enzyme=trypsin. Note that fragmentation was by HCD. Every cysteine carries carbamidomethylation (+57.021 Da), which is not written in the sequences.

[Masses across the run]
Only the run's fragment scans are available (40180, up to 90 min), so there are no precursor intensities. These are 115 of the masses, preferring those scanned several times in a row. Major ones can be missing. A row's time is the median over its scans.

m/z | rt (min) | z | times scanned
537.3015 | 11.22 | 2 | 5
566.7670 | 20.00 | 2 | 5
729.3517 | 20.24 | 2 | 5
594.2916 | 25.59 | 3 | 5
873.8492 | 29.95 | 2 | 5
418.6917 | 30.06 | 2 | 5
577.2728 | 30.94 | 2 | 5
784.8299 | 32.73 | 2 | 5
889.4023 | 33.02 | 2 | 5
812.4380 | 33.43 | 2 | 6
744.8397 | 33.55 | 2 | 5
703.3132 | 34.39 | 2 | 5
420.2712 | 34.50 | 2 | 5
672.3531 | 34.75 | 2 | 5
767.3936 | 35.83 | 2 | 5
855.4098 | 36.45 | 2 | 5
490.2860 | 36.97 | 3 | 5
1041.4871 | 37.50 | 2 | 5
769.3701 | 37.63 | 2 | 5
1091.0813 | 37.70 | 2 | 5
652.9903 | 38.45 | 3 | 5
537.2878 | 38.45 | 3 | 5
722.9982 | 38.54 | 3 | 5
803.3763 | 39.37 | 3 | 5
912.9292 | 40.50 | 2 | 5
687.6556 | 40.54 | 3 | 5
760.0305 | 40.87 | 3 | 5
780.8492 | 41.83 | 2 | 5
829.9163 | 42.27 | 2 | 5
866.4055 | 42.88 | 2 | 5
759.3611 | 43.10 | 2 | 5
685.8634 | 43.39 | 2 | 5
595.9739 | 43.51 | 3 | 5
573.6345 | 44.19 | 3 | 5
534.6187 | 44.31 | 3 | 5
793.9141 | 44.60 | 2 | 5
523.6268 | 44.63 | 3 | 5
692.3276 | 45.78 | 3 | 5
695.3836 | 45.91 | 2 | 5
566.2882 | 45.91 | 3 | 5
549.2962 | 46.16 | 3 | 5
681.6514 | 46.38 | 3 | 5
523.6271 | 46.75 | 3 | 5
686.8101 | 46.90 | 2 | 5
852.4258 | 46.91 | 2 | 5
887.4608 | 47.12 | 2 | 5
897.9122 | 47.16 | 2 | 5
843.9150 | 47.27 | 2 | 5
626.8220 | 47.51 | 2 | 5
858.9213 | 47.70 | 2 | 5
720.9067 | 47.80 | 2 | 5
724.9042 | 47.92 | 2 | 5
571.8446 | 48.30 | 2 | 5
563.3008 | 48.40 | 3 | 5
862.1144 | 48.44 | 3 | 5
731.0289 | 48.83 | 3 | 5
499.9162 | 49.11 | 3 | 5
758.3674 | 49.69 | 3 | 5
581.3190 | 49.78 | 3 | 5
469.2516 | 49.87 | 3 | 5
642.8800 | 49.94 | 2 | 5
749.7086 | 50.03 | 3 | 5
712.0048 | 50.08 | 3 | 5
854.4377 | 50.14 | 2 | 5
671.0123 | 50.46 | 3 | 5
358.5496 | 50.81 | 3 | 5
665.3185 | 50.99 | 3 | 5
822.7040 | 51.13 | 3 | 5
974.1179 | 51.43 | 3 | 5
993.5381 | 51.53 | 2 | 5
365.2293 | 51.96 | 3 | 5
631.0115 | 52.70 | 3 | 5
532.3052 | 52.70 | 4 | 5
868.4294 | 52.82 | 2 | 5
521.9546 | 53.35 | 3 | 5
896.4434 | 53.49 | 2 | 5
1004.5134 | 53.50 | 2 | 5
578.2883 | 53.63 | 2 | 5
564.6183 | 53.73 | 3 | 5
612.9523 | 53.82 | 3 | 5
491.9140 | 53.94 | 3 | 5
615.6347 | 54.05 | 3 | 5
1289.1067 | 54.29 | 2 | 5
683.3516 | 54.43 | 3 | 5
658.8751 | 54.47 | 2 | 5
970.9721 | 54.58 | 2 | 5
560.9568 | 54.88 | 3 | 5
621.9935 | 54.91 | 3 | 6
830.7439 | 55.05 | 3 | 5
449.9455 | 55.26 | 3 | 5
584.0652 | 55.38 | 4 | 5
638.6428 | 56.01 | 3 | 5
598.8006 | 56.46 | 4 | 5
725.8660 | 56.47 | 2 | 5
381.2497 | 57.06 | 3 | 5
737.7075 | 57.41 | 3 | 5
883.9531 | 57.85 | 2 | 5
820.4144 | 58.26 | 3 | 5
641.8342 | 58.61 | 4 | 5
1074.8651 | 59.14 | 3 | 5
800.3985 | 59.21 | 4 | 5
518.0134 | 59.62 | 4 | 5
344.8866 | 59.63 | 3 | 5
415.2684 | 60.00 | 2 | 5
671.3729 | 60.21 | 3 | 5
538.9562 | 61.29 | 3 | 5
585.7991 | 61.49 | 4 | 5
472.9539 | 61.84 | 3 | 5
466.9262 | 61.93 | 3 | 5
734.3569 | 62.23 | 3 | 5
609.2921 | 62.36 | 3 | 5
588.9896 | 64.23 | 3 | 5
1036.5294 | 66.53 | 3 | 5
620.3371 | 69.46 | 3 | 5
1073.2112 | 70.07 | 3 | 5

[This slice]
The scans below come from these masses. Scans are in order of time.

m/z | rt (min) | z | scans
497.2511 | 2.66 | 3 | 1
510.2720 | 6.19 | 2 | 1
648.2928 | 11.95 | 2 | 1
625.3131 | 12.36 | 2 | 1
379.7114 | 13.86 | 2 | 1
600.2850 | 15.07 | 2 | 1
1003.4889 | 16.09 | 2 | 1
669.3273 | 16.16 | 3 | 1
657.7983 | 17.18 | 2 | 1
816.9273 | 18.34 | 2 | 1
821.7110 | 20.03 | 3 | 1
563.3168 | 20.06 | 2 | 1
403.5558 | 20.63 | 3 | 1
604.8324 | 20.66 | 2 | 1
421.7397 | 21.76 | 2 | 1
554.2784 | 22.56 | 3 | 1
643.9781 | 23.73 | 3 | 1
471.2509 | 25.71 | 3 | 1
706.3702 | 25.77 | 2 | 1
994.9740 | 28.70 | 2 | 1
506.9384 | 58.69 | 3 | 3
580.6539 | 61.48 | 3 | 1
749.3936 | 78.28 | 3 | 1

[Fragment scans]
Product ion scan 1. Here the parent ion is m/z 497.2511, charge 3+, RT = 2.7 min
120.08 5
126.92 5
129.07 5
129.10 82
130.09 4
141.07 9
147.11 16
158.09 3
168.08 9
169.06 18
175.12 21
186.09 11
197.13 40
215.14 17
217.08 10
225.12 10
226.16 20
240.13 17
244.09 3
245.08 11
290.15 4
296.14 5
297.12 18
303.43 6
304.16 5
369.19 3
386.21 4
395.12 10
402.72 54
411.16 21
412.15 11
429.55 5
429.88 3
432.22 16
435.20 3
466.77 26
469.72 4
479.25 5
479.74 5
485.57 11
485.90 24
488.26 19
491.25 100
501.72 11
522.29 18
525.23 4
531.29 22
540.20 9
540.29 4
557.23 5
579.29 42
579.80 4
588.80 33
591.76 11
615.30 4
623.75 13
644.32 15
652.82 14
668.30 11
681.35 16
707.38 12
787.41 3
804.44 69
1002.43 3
Candidate peptides:
- QGQDEKPKFQER, 99%
Peak assignments:
mz,ion
175.12,y1
304.16,y2
432.22,y3
579.29,y4
290.15,y4++
707.38,y5
804.44,y6
402.72,y6++
466.77,y7++
531.29,y8++
588.80,y9++
681.35,y11++
186.09,b2
787.41,y6-NH3
522.29,y8-H2O++
579.80,y9-H2O++
644.32,y10-NH3++
168.08,b2-H2O
169.06,b2-NH3
296.14,b3-H2O
297.12,b3-NH3
411.16,b4-H2O
412.15,b4-NH3
540.20,b5-H2O
668.30,b6-H2O
158.09,a2
491.25,parent-H2O+++
217.08,DE-CO internal
226.16,KP internal
244.09,QD internal
245.08,DE internal
120.08,Imm-F

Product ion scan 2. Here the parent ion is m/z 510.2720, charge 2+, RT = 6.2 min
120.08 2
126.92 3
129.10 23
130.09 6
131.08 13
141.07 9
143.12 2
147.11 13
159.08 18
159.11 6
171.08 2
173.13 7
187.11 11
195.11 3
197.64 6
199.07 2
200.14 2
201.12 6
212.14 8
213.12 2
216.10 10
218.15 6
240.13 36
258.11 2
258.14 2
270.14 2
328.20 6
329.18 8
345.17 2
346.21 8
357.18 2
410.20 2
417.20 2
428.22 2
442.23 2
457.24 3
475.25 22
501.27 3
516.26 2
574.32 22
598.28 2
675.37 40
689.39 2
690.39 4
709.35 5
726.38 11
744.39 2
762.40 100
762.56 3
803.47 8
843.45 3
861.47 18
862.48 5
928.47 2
Candidate peptides:
- GTVSTVEQAK, 99%
Peak assignments:
mz,ion
147.11,y1
218.15,y2
346.21,y3
475.25,y4
574.32,y5
675.37,y6
762.40,y7
861.47,y8
159.08,b2
258.14,b3
345.17,b4
129.10,y1-H2O
130.09,y1-NH3
200.14,y2-H2O
201.12,y2-NH3
328.20,y3-H2O
329.18,y3-NH3
457.24,y4-H2O
744.39,y7-H2O
843.45,y8-H2O
141.07,b2-H2O
240.13,b3-H2O
428.22,b5-H2O
131.08,a2
501.27,parent-H2O++
159.11,VS-CO internal
187.11,VS internal
258.11,EQ internal
357.18,VEQ internal
417.20,STVE internal

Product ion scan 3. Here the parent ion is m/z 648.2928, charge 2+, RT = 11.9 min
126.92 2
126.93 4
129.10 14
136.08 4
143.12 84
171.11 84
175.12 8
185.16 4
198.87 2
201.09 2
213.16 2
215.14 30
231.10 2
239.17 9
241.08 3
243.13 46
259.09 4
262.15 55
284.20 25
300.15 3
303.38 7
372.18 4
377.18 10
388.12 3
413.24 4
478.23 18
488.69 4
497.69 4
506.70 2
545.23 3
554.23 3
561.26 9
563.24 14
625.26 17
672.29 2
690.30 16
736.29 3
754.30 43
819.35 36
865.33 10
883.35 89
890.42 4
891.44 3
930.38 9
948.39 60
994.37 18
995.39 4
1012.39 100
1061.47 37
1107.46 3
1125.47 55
Candidate peptides: unidentified

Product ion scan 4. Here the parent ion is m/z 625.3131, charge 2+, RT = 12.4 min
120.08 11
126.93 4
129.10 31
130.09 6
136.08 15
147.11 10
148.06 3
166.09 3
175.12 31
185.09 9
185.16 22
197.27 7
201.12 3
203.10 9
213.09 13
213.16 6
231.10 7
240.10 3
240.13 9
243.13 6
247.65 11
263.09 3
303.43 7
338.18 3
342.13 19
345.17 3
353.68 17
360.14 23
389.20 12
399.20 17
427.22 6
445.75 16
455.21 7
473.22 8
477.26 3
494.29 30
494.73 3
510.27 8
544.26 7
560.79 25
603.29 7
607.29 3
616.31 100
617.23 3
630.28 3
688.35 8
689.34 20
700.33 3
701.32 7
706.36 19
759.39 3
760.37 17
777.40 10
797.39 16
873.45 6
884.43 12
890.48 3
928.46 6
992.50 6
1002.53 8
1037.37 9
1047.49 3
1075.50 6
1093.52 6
Candidate peptides:
- ETEIAPDYRR, 99%
Peak assignments:
mz,ion
175.12,y1
494.29,y3
706.36,y5
353.68,y5++
777.40,y6
389.20,y6++
890.48,y7
445.75,y7++
510.27,y8++
560.79,y9++
231.10,b2
360.14,b3
473.22,b4
544.26,b5
1075.50,b9
477.26,y3-NH3
688.35,y5-H2O
689.34,y5-NH3
345.17,y5-NH3++
759.39,y6-H2O
760.37,y6-NH3
873.45,y7-NH3
213.09,b2-H2O
342.13,b3-H2O
455.21,b4-H2O
203.10,a2
616.31,parent-H2O++
243.13,EI internal
136.08,Imm-Y

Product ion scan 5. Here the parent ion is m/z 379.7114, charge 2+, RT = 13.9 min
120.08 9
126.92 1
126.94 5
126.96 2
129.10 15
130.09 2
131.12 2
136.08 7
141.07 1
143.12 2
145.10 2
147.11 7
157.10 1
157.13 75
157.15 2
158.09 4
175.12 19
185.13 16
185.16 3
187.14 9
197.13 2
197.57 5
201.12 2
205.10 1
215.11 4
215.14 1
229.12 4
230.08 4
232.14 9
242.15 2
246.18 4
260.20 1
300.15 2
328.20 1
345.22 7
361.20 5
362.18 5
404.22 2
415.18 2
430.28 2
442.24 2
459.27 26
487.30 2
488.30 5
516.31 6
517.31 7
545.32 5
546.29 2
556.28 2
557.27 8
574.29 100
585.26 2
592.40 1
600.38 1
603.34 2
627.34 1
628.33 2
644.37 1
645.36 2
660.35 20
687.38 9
Candidate peptides:
- ALDNLGR, 99%
Peak assignments:
mz,ion
175.12,y1
232.14,y2
345.22,y3
459.27,y4
574.29,y5
687.38,y6
185.13,b2
300.15,b3
158.09,y1-NH3
215.11,y2-NH3
328.20,y3-NH3
442.24,y4-NH3
556.28,y5-H2O
557.27,y5-NH3
157.13,a2
201.12,LD-CO internal
229.12,LD internal
230.08,DN internal

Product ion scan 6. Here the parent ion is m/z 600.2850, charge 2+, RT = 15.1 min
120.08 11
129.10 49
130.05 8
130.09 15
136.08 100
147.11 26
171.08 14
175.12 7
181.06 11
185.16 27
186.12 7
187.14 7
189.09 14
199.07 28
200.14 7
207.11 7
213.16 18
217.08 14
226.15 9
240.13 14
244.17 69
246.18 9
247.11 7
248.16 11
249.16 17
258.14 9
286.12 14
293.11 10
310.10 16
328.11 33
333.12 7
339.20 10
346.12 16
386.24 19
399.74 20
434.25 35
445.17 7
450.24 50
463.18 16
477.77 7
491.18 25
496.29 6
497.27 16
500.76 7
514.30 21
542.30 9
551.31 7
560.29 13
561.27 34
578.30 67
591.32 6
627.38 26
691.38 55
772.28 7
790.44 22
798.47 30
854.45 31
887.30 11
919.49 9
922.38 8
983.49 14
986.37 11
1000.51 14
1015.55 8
Candidate peptides:
- ESEYIQGM(ox)VK, 99%
Peak assignments:
mz,ion
147.11,y1
246.18,y2
450.24,y4
578.30,y5
691.38,y6
854.45,y7
983.49,y8
217.08,b2
346.12,b3
129.10,y1-H2O
130.09,y1-NH3
386.24,y4-CH4SO
514.30,y5-CH4SO
561.27,y5-NH3
627.38,y6-CH4SO
790.44,y7-CH4SO
919.49,y8-CH4SO
199.07,b2-H2O
328.11,b3-H2O
491.18,b4-H2O
189.09,a2
293.11,EY internal
333.12,QGM(ox) internal
136.08,Imm-Y

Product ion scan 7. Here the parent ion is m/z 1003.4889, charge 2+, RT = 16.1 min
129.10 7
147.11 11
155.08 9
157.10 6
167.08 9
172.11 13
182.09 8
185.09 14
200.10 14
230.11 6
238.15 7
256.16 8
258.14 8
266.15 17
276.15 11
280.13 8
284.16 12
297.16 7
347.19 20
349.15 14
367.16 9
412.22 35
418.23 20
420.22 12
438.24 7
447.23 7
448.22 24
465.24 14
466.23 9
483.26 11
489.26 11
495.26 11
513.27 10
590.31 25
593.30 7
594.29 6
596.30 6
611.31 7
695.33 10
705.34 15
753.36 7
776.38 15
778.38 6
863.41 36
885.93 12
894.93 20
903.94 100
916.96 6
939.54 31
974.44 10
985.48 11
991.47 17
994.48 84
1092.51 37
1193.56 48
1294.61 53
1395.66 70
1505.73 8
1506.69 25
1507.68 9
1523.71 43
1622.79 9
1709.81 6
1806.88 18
Candidate peptides:
- QAPSVQTTTTQSADTAAAEK, 99%
Peak assignments:
mz,ion
147.11,y1
276.15,y2
347.19,y3
418.23,y4
489.26,y5
590.31,y6
705.34,y7
776.38,y8
863.41,y9
991.47,y10
1092.51,y11
1193.56,y12
1294.61,y13
1395.66,y14
1523.71,y15
1622.79,y16
1709.81,y17
1806.88,y18
903.94,y18++
200.10,b2
297.16,b3
483.26,b5
611.31,b6
129.10,y1-H2O
258.14,y2-H2O
974.44,y10-NH3
1506.69,y15-NH3
753.36,y15-H2O++
894.93,y18-H2O++
182.09,b2-H2O
280.13,b3-NH3
367.16,b4-NH3
465.24,b5-H2O
466.23,b5-NH3
593.30,b6-H2O
594.29,b6-NH3
695.33,b7-NH3
172.11,a2
994.48,parent-H2O++
157.10,PS-CO internal
167.08,PS-H2O internal
185.09,PS internal
230.11,QT internal
266.15,PSV-H2O internal
284.16,PSV internal
412.22,PSVQ internal
513.27,PSVQT internal

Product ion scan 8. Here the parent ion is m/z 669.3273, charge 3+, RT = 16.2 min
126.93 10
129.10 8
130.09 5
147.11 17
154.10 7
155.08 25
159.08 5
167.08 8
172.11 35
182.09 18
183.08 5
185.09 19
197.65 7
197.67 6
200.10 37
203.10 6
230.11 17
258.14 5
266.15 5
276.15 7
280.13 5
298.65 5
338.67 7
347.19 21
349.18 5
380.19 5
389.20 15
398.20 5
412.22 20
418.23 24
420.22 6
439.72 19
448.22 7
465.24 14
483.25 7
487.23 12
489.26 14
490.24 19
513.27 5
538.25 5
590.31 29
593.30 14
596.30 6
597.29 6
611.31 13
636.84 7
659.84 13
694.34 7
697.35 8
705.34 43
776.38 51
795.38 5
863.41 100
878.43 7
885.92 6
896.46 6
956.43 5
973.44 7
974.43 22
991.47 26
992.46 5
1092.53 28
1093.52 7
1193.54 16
Same neutral mass as scan 7, at another charge and at about the same time. Shared peaks include that scan's y5, y6, y7, y8, y9, y10, y11 and y12.
Candidate peptides:
- QAPSVQTTTTQSADTAAAEK, 99%
Peak assignments:
mz,ion
147.11,y1
276.15,y2
347.19,y3
418.23,y4
489.26,y5
590.31,y6
705.34,y7
776.38,y8
863.41,y9
991.47,y10
1092.53,y11
1193.54,y12
597.29,y12++
200.10,b2
483.25,b5
611.31,b6
129.10,y1-H2O
130.09,y1-NH3
258.14,y2-H2O
973.44,y10-H2O
974.43,y10-NH3
487.23,y10-H2O++
538.25,y11-NH3++
182.09,b2-H2O
183.08,b2-NH3
280.13,b3-NH3
465.24,b5-H2O
593.30,b6-H2O
694.34,b7-H2O
896.46,b9-H2O
172.11,a2
159.08,SA internal
167.08,PS-H2O internal
185.09,PS internal
203.10,TT internal
230.11,QT internal
412.22,PSVQ internal
513.27,PSVQT internal

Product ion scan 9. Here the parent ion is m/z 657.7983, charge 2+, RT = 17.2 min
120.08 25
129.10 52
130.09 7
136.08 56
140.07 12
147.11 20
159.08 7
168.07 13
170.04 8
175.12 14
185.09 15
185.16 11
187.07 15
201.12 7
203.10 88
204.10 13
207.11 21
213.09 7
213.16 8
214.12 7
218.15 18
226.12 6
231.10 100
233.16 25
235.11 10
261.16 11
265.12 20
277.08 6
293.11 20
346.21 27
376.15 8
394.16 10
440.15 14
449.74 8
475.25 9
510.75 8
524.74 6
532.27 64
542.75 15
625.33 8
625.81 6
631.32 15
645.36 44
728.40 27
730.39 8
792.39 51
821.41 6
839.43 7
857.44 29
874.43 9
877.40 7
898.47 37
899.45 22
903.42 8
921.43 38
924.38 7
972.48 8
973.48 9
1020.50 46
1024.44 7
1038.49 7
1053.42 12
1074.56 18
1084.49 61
Candidate peptides:
- TEYEM(ox)LGEGAAK, 99%
Peak assignments:
mz,ion
147.11,y1
218.15,y2
346.21,y4
475.25,y5
532.27,y6
645.36,y7
792.39,y8
921.43,y9
1084.49,y10
542.75,y10++
231.10,b2
394.16,b3
129.10,y1-H2O
130.09,y1-NH3
201.12,y2-NH3
728.40,y8-CH4SO
857.44,y9-CH4SO
903.42,y9-H2O
1020.50,y10-CH4SO
510.75,y10-CH4SO++
213.09,b2-H2O
376.15,b3-H2O
203.10,a2
159.08,GE-CO internal
187.07,GE internal
265.12,EY-CO internal
277.08,EM(ox) internal
293.11,EY internal
440.15,YEM(ox) internal
136.08,Imm-Y

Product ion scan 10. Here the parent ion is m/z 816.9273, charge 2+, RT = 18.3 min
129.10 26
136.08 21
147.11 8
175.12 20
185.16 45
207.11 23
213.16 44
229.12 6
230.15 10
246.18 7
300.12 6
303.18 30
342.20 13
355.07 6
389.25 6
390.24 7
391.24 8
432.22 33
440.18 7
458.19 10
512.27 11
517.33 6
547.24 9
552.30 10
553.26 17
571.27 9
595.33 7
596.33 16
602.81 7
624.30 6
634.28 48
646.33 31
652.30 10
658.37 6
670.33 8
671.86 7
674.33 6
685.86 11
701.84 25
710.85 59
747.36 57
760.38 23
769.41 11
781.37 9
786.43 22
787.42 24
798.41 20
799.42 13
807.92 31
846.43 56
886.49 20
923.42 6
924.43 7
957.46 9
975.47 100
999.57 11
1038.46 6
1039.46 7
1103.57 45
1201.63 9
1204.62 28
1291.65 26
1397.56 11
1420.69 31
Candidate peptides:
- LVESTKEVLSDEQR, 99%
Peak assignments:
mz,ion
175.12,y1
303.18,y2
432.22,y3
547.24,y4
634.28,y5
747.36,y6
846.43,y7
975.47,y8
1103.57,y9
1204.62,y10
602.81,y10++
1291.65,y11
646.33,y11++
1420.69,y12
710.85,y12++
760.38,y13++
213.16,b2
342.20,b3
658.37,b6
787.42,b7
886.49,b8
999.57,b9
1201.63,b11
957.46,y8-H2O
701.84,y12-H2O++
512.27,b5-H2O
769.41,b7-H2O
185.16,a2
807.92,parent-H2O++
229.12,VE internal
230.15,TK internal

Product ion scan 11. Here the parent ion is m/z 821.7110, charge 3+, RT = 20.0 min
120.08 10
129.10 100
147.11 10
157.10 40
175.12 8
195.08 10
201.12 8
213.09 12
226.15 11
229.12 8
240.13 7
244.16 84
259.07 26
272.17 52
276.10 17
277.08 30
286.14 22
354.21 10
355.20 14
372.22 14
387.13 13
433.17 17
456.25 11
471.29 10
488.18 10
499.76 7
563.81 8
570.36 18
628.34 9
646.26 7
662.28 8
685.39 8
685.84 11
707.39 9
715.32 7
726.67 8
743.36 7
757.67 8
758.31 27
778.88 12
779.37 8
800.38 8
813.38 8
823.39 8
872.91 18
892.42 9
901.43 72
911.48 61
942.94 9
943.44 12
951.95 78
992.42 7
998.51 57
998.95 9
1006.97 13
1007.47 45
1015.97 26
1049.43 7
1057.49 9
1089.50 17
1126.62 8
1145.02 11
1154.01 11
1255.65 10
Candidate peptides:
- GVEM(ox)QTGTSADDEKSPEDVVQPK, 99%
Peak assignments:
mz,ion
147.11,y1
244.16,y2
372.22,y3
471.29,y4
570.36,y5
685.39,y6
911.48,y8
456.25,y8++
998.51,y9
499.76,y9++
1126.62,y10
563.81,y10++
1255.65,y11
685.84,y12++
743.36,y13++
778.88,y14++
872.91,y16++
901.43,y17++
951.95,y18++
1015.97,y19++
1089.50,y20++
726.67,y20+++
1154.01,y21++
157.10,b2
286.14,b3
433.17,b4
662.28,b6
226.15,y2-H2O
354.21,y3-H2O
355.20,y3-NH3
813.38,y15-H2O++
892.42,y17-H2O++
942.94,y18-H2O++
943.44,y18-NH3++
1006.97,y19-H2O++
1007.47,y19-NH3++
1057.49,y20-CH4SO++
1145.02,y21-H2O++
129.10,a2
201.12,VE-CO internal
229.12,VE internal
259.07,EM(ox)-H2O internal
276.10,M(ox)Q internal
277.08,EM(ox) internal

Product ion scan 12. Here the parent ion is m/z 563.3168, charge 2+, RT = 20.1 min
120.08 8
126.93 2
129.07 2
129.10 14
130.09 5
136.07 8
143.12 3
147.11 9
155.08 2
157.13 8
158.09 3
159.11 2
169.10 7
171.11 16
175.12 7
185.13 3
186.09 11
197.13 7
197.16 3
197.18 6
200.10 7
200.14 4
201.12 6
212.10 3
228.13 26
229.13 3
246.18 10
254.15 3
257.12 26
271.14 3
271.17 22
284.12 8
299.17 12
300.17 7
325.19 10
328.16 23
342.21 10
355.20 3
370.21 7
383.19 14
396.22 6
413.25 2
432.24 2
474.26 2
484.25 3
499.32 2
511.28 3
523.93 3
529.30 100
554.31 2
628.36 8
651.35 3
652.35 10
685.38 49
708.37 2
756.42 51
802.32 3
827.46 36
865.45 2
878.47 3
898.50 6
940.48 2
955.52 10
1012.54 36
Candidate peptides:
- IGGAAAGVPGEVK, 99%
Peak assignments:
mz,ion
147.11,y1
246.18,y2
432.24,y4
529.30,y5
628.36,y6
685.38,y7
756.42,y8
827.46,y9
898.50,y10
955.52,y11
1012.54,y12
171.11,b2
228.13,b3
299.17,b4
370.21,b5
129.10,y1-H2O
130.09,y1-NH3
511.28,y5-H2O
143.12,a2
200.14,a3
271.17,a4
342.21,a5
554.31,parent-H2O++
129.07,GA internal
155.08,PG internal
186.09,GGA internal
197.13,VP internal
200.10,GAA internal
254.15,GVP internal
257.12,GGAA internal
284.12,PGE internal
325.19,AGVP internal
383.19,VPGE internal

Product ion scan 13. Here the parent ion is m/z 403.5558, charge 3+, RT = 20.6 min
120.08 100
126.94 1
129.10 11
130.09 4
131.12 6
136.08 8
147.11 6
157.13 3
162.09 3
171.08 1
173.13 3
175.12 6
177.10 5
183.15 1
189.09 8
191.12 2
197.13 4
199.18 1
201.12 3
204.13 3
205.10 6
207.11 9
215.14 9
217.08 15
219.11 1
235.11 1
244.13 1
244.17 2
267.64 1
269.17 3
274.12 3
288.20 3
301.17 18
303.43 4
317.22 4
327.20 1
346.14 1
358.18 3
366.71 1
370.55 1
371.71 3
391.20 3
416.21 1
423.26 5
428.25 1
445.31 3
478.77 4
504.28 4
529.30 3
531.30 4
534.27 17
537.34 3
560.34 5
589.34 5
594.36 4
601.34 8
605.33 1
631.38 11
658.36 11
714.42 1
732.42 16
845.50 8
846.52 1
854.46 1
Candidate peptides:
- FSELTADKLGK, 99%
Peak assignments:
mz,ion
147.11,y1
204.13,y2
317.22,y3
445.31,y4
560.34,y5
631.38,y6
732.42,y7
366.71,y7++
845.50,y8
423.26,y8++
531.30,y10++
235.11,b2
129.10,y1-H2O
130.09,y1-NH3
478.77,y9-H2O++
346.14,b3-H2O
207.11,a2
189.09,SE-CO internal
197.13,LT-H2O internal
215.14,LT internal
217.08,SE internal
244.13,DK internal
416.21,TADK internal
428.25,ADKL internal
120.08,Imm-F
Probably mixed in: FGPIM(ox)PK/2 at m/z 403.22, with b2 205.10, y2 244.17, y3 391.20, y4 504.28, y5 601.34, y6 658.36

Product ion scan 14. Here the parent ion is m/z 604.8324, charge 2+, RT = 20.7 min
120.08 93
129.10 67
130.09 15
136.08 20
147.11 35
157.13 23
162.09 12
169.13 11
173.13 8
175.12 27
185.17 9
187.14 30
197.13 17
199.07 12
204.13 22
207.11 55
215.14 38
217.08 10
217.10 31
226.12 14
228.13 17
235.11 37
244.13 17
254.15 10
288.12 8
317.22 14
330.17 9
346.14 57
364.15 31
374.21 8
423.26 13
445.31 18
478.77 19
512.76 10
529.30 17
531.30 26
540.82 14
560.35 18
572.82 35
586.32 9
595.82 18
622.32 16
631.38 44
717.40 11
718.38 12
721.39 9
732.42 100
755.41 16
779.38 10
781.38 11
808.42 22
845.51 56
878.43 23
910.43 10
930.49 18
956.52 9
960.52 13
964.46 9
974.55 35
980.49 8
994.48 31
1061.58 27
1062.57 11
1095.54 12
The same neutral mass as scan 13, at another charge and at about the same time. Shared peaks include scan 13's y3, y4, y5, y6, y7, y8, y8++ and y10++.
Candidate peptides:
- FSELTADKLGK, 99%
Peak assignments:
mz,ion
147.11,y1
204.13,y2
317.22,y3
445.31,y4
560.35,y5
631.38,y6
732.42,y7
845.51,y8
423.26,y8++
974.55,y9
1061.58,y10
531.30,y10++
235.11,b2
364.15,b3
129.10,y1-H2O
130.09,y1-NH3
478.77,y9-H2O++
217.10,b2-H2O
346.14,b3-H2O
207.11,a2
595.82,parent-H2O++
187.14,LT-CO internal
197.13,LT-H2O internal
199.07,SE-H2O internal
215.14,LT internal
217.08,SE internal
244.13,DK internal
288.12,TAD internal
330.17,SEL internal
120.08,Imm-F

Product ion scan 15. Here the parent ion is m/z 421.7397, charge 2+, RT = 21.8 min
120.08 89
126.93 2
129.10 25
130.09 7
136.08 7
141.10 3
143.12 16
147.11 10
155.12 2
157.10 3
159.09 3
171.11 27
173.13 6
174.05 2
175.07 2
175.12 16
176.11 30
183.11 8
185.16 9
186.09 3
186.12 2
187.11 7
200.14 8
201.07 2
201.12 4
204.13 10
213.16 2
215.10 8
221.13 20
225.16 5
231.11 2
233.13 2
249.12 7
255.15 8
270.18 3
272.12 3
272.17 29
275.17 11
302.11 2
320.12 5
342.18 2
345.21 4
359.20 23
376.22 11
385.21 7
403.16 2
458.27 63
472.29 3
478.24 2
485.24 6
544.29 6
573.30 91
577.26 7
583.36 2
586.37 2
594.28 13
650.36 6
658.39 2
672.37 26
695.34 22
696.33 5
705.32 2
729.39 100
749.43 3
Candidate peptides:
- LGVDVSPR, 99%
Peak assignments:
mz,ion
175.12,y1
272.17,y2
359.20,y3
458.27,y4
573.30,y5
672.37,y6
729.39,y7
171.11,b2
270.18,b3
385.21,b4
255.15,y2-NH3
342.18,y3-NH3
221.13,y4-NH3++
143.12,a2
129.10,GV-CO internal
157.10,GV internal
187.11,VS internal
215.10,VD internal
272.12,GVD internal

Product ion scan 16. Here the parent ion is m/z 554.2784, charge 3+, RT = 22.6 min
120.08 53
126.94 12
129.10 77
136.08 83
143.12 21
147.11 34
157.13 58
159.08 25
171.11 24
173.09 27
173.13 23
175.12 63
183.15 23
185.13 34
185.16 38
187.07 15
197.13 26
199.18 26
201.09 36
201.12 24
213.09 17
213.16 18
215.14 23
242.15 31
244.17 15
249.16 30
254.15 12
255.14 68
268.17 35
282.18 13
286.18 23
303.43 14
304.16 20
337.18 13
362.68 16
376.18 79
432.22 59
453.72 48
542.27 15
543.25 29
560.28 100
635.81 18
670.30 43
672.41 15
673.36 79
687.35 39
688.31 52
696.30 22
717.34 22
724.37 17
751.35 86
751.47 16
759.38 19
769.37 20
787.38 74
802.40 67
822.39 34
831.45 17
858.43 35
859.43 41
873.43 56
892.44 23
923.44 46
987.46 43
Candidate peptides:
- KLDDESVAELQQER with an M+1 precursor, 99%
Peak assignments:
mz,ion
175.12,y1
304.16,y2
432.22,y3
560.28,y4
673.36,y5
337.18,y5++
802.40,y6
873.43,y7
688.31,b6
787.38,b7
858.43,b8
987.46,b9
542.27,y4-H2O
543.25,y4-NH3
670.30,b6-H2O
769.37,b7-H2O
859.43,b8 iso1

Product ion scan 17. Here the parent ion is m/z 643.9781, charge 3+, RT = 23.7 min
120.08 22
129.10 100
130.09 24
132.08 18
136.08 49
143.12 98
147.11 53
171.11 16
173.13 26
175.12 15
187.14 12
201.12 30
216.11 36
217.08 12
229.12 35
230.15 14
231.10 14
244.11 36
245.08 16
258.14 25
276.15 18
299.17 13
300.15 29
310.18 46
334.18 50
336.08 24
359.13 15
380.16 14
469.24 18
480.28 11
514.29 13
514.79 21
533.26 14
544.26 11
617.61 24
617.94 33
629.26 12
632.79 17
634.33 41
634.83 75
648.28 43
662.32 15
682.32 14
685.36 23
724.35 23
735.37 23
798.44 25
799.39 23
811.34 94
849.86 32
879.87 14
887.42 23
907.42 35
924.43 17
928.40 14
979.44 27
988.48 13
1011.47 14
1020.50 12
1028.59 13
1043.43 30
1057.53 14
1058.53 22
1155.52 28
Candidate peptides:
- IKDGM(ox)TIGSSLYDEEGAK, 90%
Peak assignments:
mz,ion
147.11,y1
533.26,y5
648.28,y6
811.34,y7
924.43,y8
1011.47,y9
1155.52,y11
662.32,b6
129.10,y1-H2O
130.09,y1-NH3
201.12,y2-NH3
258.14,y3-NH3
988.48,b10-H2O
136.08,Imm-Y

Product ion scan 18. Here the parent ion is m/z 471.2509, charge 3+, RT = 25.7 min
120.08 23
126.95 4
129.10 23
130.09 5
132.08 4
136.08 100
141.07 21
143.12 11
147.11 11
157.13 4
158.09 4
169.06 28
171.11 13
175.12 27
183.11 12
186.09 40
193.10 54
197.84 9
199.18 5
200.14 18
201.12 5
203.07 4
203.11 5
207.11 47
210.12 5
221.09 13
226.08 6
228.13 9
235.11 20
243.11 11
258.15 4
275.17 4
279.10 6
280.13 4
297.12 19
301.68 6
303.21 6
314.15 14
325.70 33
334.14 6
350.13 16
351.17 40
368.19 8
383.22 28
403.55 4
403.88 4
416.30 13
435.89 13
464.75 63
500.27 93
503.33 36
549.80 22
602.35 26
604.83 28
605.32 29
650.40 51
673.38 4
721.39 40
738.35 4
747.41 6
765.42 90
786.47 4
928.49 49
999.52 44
Candidate peptides:
- ANQVAYDFSLKR, 99%
Peak assignments:
mz,ion
175.12,y1
303.21,y2
416.30,y3
503.33,y4
650.40,y5
325.70,y5++
765.42,y6
383.22,y6++
928.49,y7
464.75,y7++
999.52,y8
500.27,y8++
549.80,y9++
186.09,b2
314.15,b3
200.14,y3-NH3++
747.41,y6-H2O
604.83,y10-H2O++
605.32,y10-NH3++
169.06,b2-NH3
297.12,b3-NH3
158.09,a2
143.12,VA-CO internal
171.11,VA internal
183.11,SL-H2O internal
201.12,SL internal
207.11,AY-CO internal
228.13,QV internal
235.11,AY internal
243.11,NQ internal
279.10,YD internal
350.13,AYD internal
120.08,Imm-F
136.08,Imm-Y

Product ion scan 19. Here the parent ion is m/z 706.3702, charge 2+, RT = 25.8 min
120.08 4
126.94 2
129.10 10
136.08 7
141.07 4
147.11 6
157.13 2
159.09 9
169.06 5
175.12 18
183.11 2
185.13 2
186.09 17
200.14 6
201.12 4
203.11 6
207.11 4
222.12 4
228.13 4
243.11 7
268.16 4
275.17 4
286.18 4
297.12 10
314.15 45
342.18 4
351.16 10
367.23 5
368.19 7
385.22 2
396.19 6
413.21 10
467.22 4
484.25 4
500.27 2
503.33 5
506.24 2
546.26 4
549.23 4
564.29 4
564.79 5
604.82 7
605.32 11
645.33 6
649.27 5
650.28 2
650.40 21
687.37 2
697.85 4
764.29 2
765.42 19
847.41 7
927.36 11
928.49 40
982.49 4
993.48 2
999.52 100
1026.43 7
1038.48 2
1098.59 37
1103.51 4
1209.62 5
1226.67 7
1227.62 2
The same neutral mass as scan 18, in a different charge state and at about the same time. The peaks in common include scan 18's b3, y1, y4, y5, y6, y7, y8 and y8++.
Candidate peptides:
- ANQVAYDFSLKR, 99%
Peak assignments:
mz,ion
175.12,y1
503.33,y4
650.40,y5
765.42,y6
928.49,y7
999.52,y8
500.27,y8++
1098.59,y9
186.09,b2
314.15,b3
413.21,b4
484.25,b5
1209.62,y10-NH3
604.82,y10-H2O++
605.32,y10-NH3++
169.06,b2-NH3
297.12,b3-NH3
396.19,b4-NH3
467.22,b5-NH3
385.22,a4
697.85,parent-NH3++
183.11,SL-H2O internal
200.14,QV-CO internal
201.12,SL internal
228.13,QV internal
243.11,NQ internal
342.18,NQV internal
120.08,Imm-F
136.08,Imm-Y

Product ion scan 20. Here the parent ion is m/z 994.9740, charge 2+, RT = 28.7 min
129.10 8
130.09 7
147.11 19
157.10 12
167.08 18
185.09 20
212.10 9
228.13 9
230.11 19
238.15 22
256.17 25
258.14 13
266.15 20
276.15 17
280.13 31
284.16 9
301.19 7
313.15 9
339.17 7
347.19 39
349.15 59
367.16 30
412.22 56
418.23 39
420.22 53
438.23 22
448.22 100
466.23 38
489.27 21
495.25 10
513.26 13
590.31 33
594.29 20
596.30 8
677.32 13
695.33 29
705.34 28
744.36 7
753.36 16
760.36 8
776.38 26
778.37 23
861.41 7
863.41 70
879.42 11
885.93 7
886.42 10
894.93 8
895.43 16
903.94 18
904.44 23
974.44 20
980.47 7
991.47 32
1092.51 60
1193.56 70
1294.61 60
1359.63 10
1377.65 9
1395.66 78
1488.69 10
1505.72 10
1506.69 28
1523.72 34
Compared with scan 8, this peptide measures about 17.03 Da lighter. Recurring here: that scan's y5, y6, y7, y8, y9, y10, y11 and y12. Shifted by that mass: scan 8's b5 to 466.23, b6 to 594.29.
Candidate peptides:
- (pyro)-QAPSVQTTTTQSADTAAAEK, 99%
Peak assignments:
mz,ion
147.11,y1
276.15,y2
347.19,y3
418.23,y4
489.27,y5
590.31,y6
705.34,y7
776.38,y8
863.41,y9
991.47,y10
1092.51,y11
1193.56,y12
1294.61,y13
1395.66,y14
1523.72,y15
903.94,y18++
280.13,b3
367.16,b4
466.23,b5
594.29,b6
695.33,b7
129.10,y1-H2O
130.09,y1-NH3
258.14,y2-H2O
974.44,y10-NH3
1377.65,y14-H2O
1506.69,y15-NH3
753.36,y15-H2O++
894.93,y18-H2O++
349.15,b4-H2O
448.22,b5-H2O
677.32,b7-H2O
778.37,b8-H2O
879.42,b9-H2O
980.47,b10-H2O
339.17,a4
438.23,a5
157.10,PS-CO internal
167.08,PS-H2O internal
185.09,PS internal
212.10,QT-H2O internal
228.13,VQ internal
230.11,QT internal
266.15,PSV-H2O internal
284.16,PSV internal
412.22,PSVQ internal
513.26,PSVQT internal
895.43,y18-H2O++ iso1
904.44,y18++ iso1

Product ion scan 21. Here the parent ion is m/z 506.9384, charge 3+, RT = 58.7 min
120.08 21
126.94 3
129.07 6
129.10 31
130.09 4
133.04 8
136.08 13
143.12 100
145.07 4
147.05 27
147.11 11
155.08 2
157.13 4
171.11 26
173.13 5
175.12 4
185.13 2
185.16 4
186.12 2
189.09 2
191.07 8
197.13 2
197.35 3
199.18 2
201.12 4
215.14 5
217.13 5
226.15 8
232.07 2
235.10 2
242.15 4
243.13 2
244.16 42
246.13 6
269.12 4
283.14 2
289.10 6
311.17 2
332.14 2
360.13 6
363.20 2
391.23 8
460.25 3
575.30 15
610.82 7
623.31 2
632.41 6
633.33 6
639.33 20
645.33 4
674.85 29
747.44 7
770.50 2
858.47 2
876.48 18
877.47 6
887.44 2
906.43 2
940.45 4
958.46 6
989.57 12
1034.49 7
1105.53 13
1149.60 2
Candidate peptides:
- GIAGACIEDKLFPK, 99%
Peak assignments:
mz,ion
147.11,y1
244.16,y2
391.23,y3
632.41,y5
747.44,y6
876.48,y7
989.57,y8
1149.60,y9
575.30,y9++
610.82,y10++
639.33,y11++
674.85,y12++
171.11,b2
242.15,b3
129.10,y1-H2O
130.09,y1-NH3
226.15,y2-H2O
858.47,y7-H2O
143.12,a2
129.07,AG internal
157.13,IA-CO internal
185.13,IA internal
215.14,IE-CO internal
232.07,AC internal
243.13,IE internal
289.10,GAC internal
360.13,AGAC internal
120.08,Imm-F
133.04,Imm-C(cam)

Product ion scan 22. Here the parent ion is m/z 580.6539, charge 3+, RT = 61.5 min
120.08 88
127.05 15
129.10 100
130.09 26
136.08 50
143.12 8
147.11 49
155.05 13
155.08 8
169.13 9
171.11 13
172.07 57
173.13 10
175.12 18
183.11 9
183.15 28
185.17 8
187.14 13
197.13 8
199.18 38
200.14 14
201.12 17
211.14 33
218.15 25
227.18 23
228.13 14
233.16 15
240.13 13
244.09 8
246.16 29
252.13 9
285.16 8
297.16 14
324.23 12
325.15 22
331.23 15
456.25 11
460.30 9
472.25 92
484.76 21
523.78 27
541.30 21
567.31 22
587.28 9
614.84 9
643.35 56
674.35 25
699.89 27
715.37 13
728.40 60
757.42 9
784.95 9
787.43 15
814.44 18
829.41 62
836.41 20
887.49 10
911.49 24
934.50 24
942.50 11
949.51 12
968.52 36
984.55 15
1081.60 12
Candidate peptides:
- GNLGLGFLGPVKDPEAR, 99%
Peak assignments:
mz,ion
175.12,y1
246.16,y2
472.25,y4
587.28,y5
715.37,y6
814.44,y7
911.49,y8
456.25,y8++
968.52,y9
484.76,y9++
1081.60,y10
541.30,y10++
614.84,y11++
643.35,y12++
699.89,y13++
728.40,y14++
784.95,y15++
172.07,b2
285.16,b3
155.05,b2-NH3
325.15,b4-NH3
143.12,LG-CO internal
155.08,GP internal
169.13,PV-CO internal
171.11,LG internal
197.13,PV internal
200.14,NL-CO internal
228.13,NL internal
120.08,Imm-F

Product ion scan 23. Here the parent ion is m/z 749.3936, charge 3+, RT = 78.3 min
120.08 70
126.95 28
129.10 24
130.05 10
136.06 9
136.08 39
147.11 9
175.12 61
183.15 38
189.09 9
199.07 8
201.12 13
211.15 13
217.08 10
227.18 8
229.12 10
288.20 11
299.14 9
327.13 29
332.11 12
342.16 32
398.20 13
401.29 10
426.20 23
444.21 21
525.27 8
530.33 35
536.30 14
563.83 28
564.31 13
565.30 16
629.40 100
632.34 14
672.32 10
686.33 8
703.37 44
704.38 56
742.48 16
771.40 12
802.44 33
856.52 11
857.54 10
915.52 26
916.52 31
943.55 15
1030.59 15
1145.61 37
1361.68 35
Candidate peptides:
- ESGAVVDLLSEDSSNIVELIR with an M+1 precursor, 99%
Peak assignments:
mz,ion
175.12,y1
288.20,y2
401.29,y3
530.33,y4
629.40,y5
742.48,y6
856.52,y7
943.55,y8
1030.59,y9
1145.61,y10
1361.68,y12
217.08,b2
444.21,b5
771.40,b8
564.31,y10-H2O++
199.07,b2-H2O
327.13,b4-H2O
426.20,b5-H2O
525.27,b6-H2O
189.09,a2
201.12,LS internal
229.12,DL internal
332.11,SED internal

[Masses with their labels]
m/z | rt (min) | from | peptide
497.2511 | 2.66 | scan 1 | QGQDEKPKFQER
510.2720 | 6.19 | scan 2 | GTVSTVEQAK
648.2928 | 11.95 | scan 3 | not assigned
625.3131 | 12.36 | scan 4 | ETEIAPDYRR
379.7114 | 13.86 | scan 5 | ALDNLGR
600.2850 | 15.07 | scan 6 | ESEYIQGM(ox)VK
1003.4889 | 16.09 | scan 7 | QAPSVQTTTTQSADTAAAEK
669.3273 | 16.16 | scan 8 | QAPSVQTTTTQSADTAAAEK
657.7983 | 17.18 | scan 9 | TEYEM(ox)LGEGAAK
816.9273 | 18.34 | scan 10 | LVESTKEVLSDEQR
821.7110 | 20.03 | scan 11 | GVEM(ox)QTGTSADDEKSPEDVVQPK
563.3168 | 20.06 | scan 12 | IGGAAAGVPGEVK
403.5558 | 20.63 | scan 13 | FSELTADKLGK
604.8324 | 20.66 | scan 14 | FSELTADKLGK
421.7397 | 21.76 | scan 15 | LGVDVSPR
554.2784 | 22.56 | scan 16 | KLDDESVAELQQER with an M+1 precursor
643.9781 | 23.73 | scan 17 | IKDGM(ox)TIGSSLYDEEGAK
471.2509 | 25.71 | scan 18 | ANQVAYDFSLKR
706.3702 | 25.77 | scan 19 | ANQVAYDFSLKR
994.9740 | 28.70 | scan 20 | (pyro)-QAPSVQTTTTQSADTAAAEK
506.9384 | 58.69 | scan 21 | GIAGACIEDKLFPK
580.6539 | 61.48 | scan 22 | GNLGLGFLGPVKDPEAR
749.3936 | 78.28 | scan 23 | ESGAVVDLLSEDSSNIVELIR with an M+1 precursor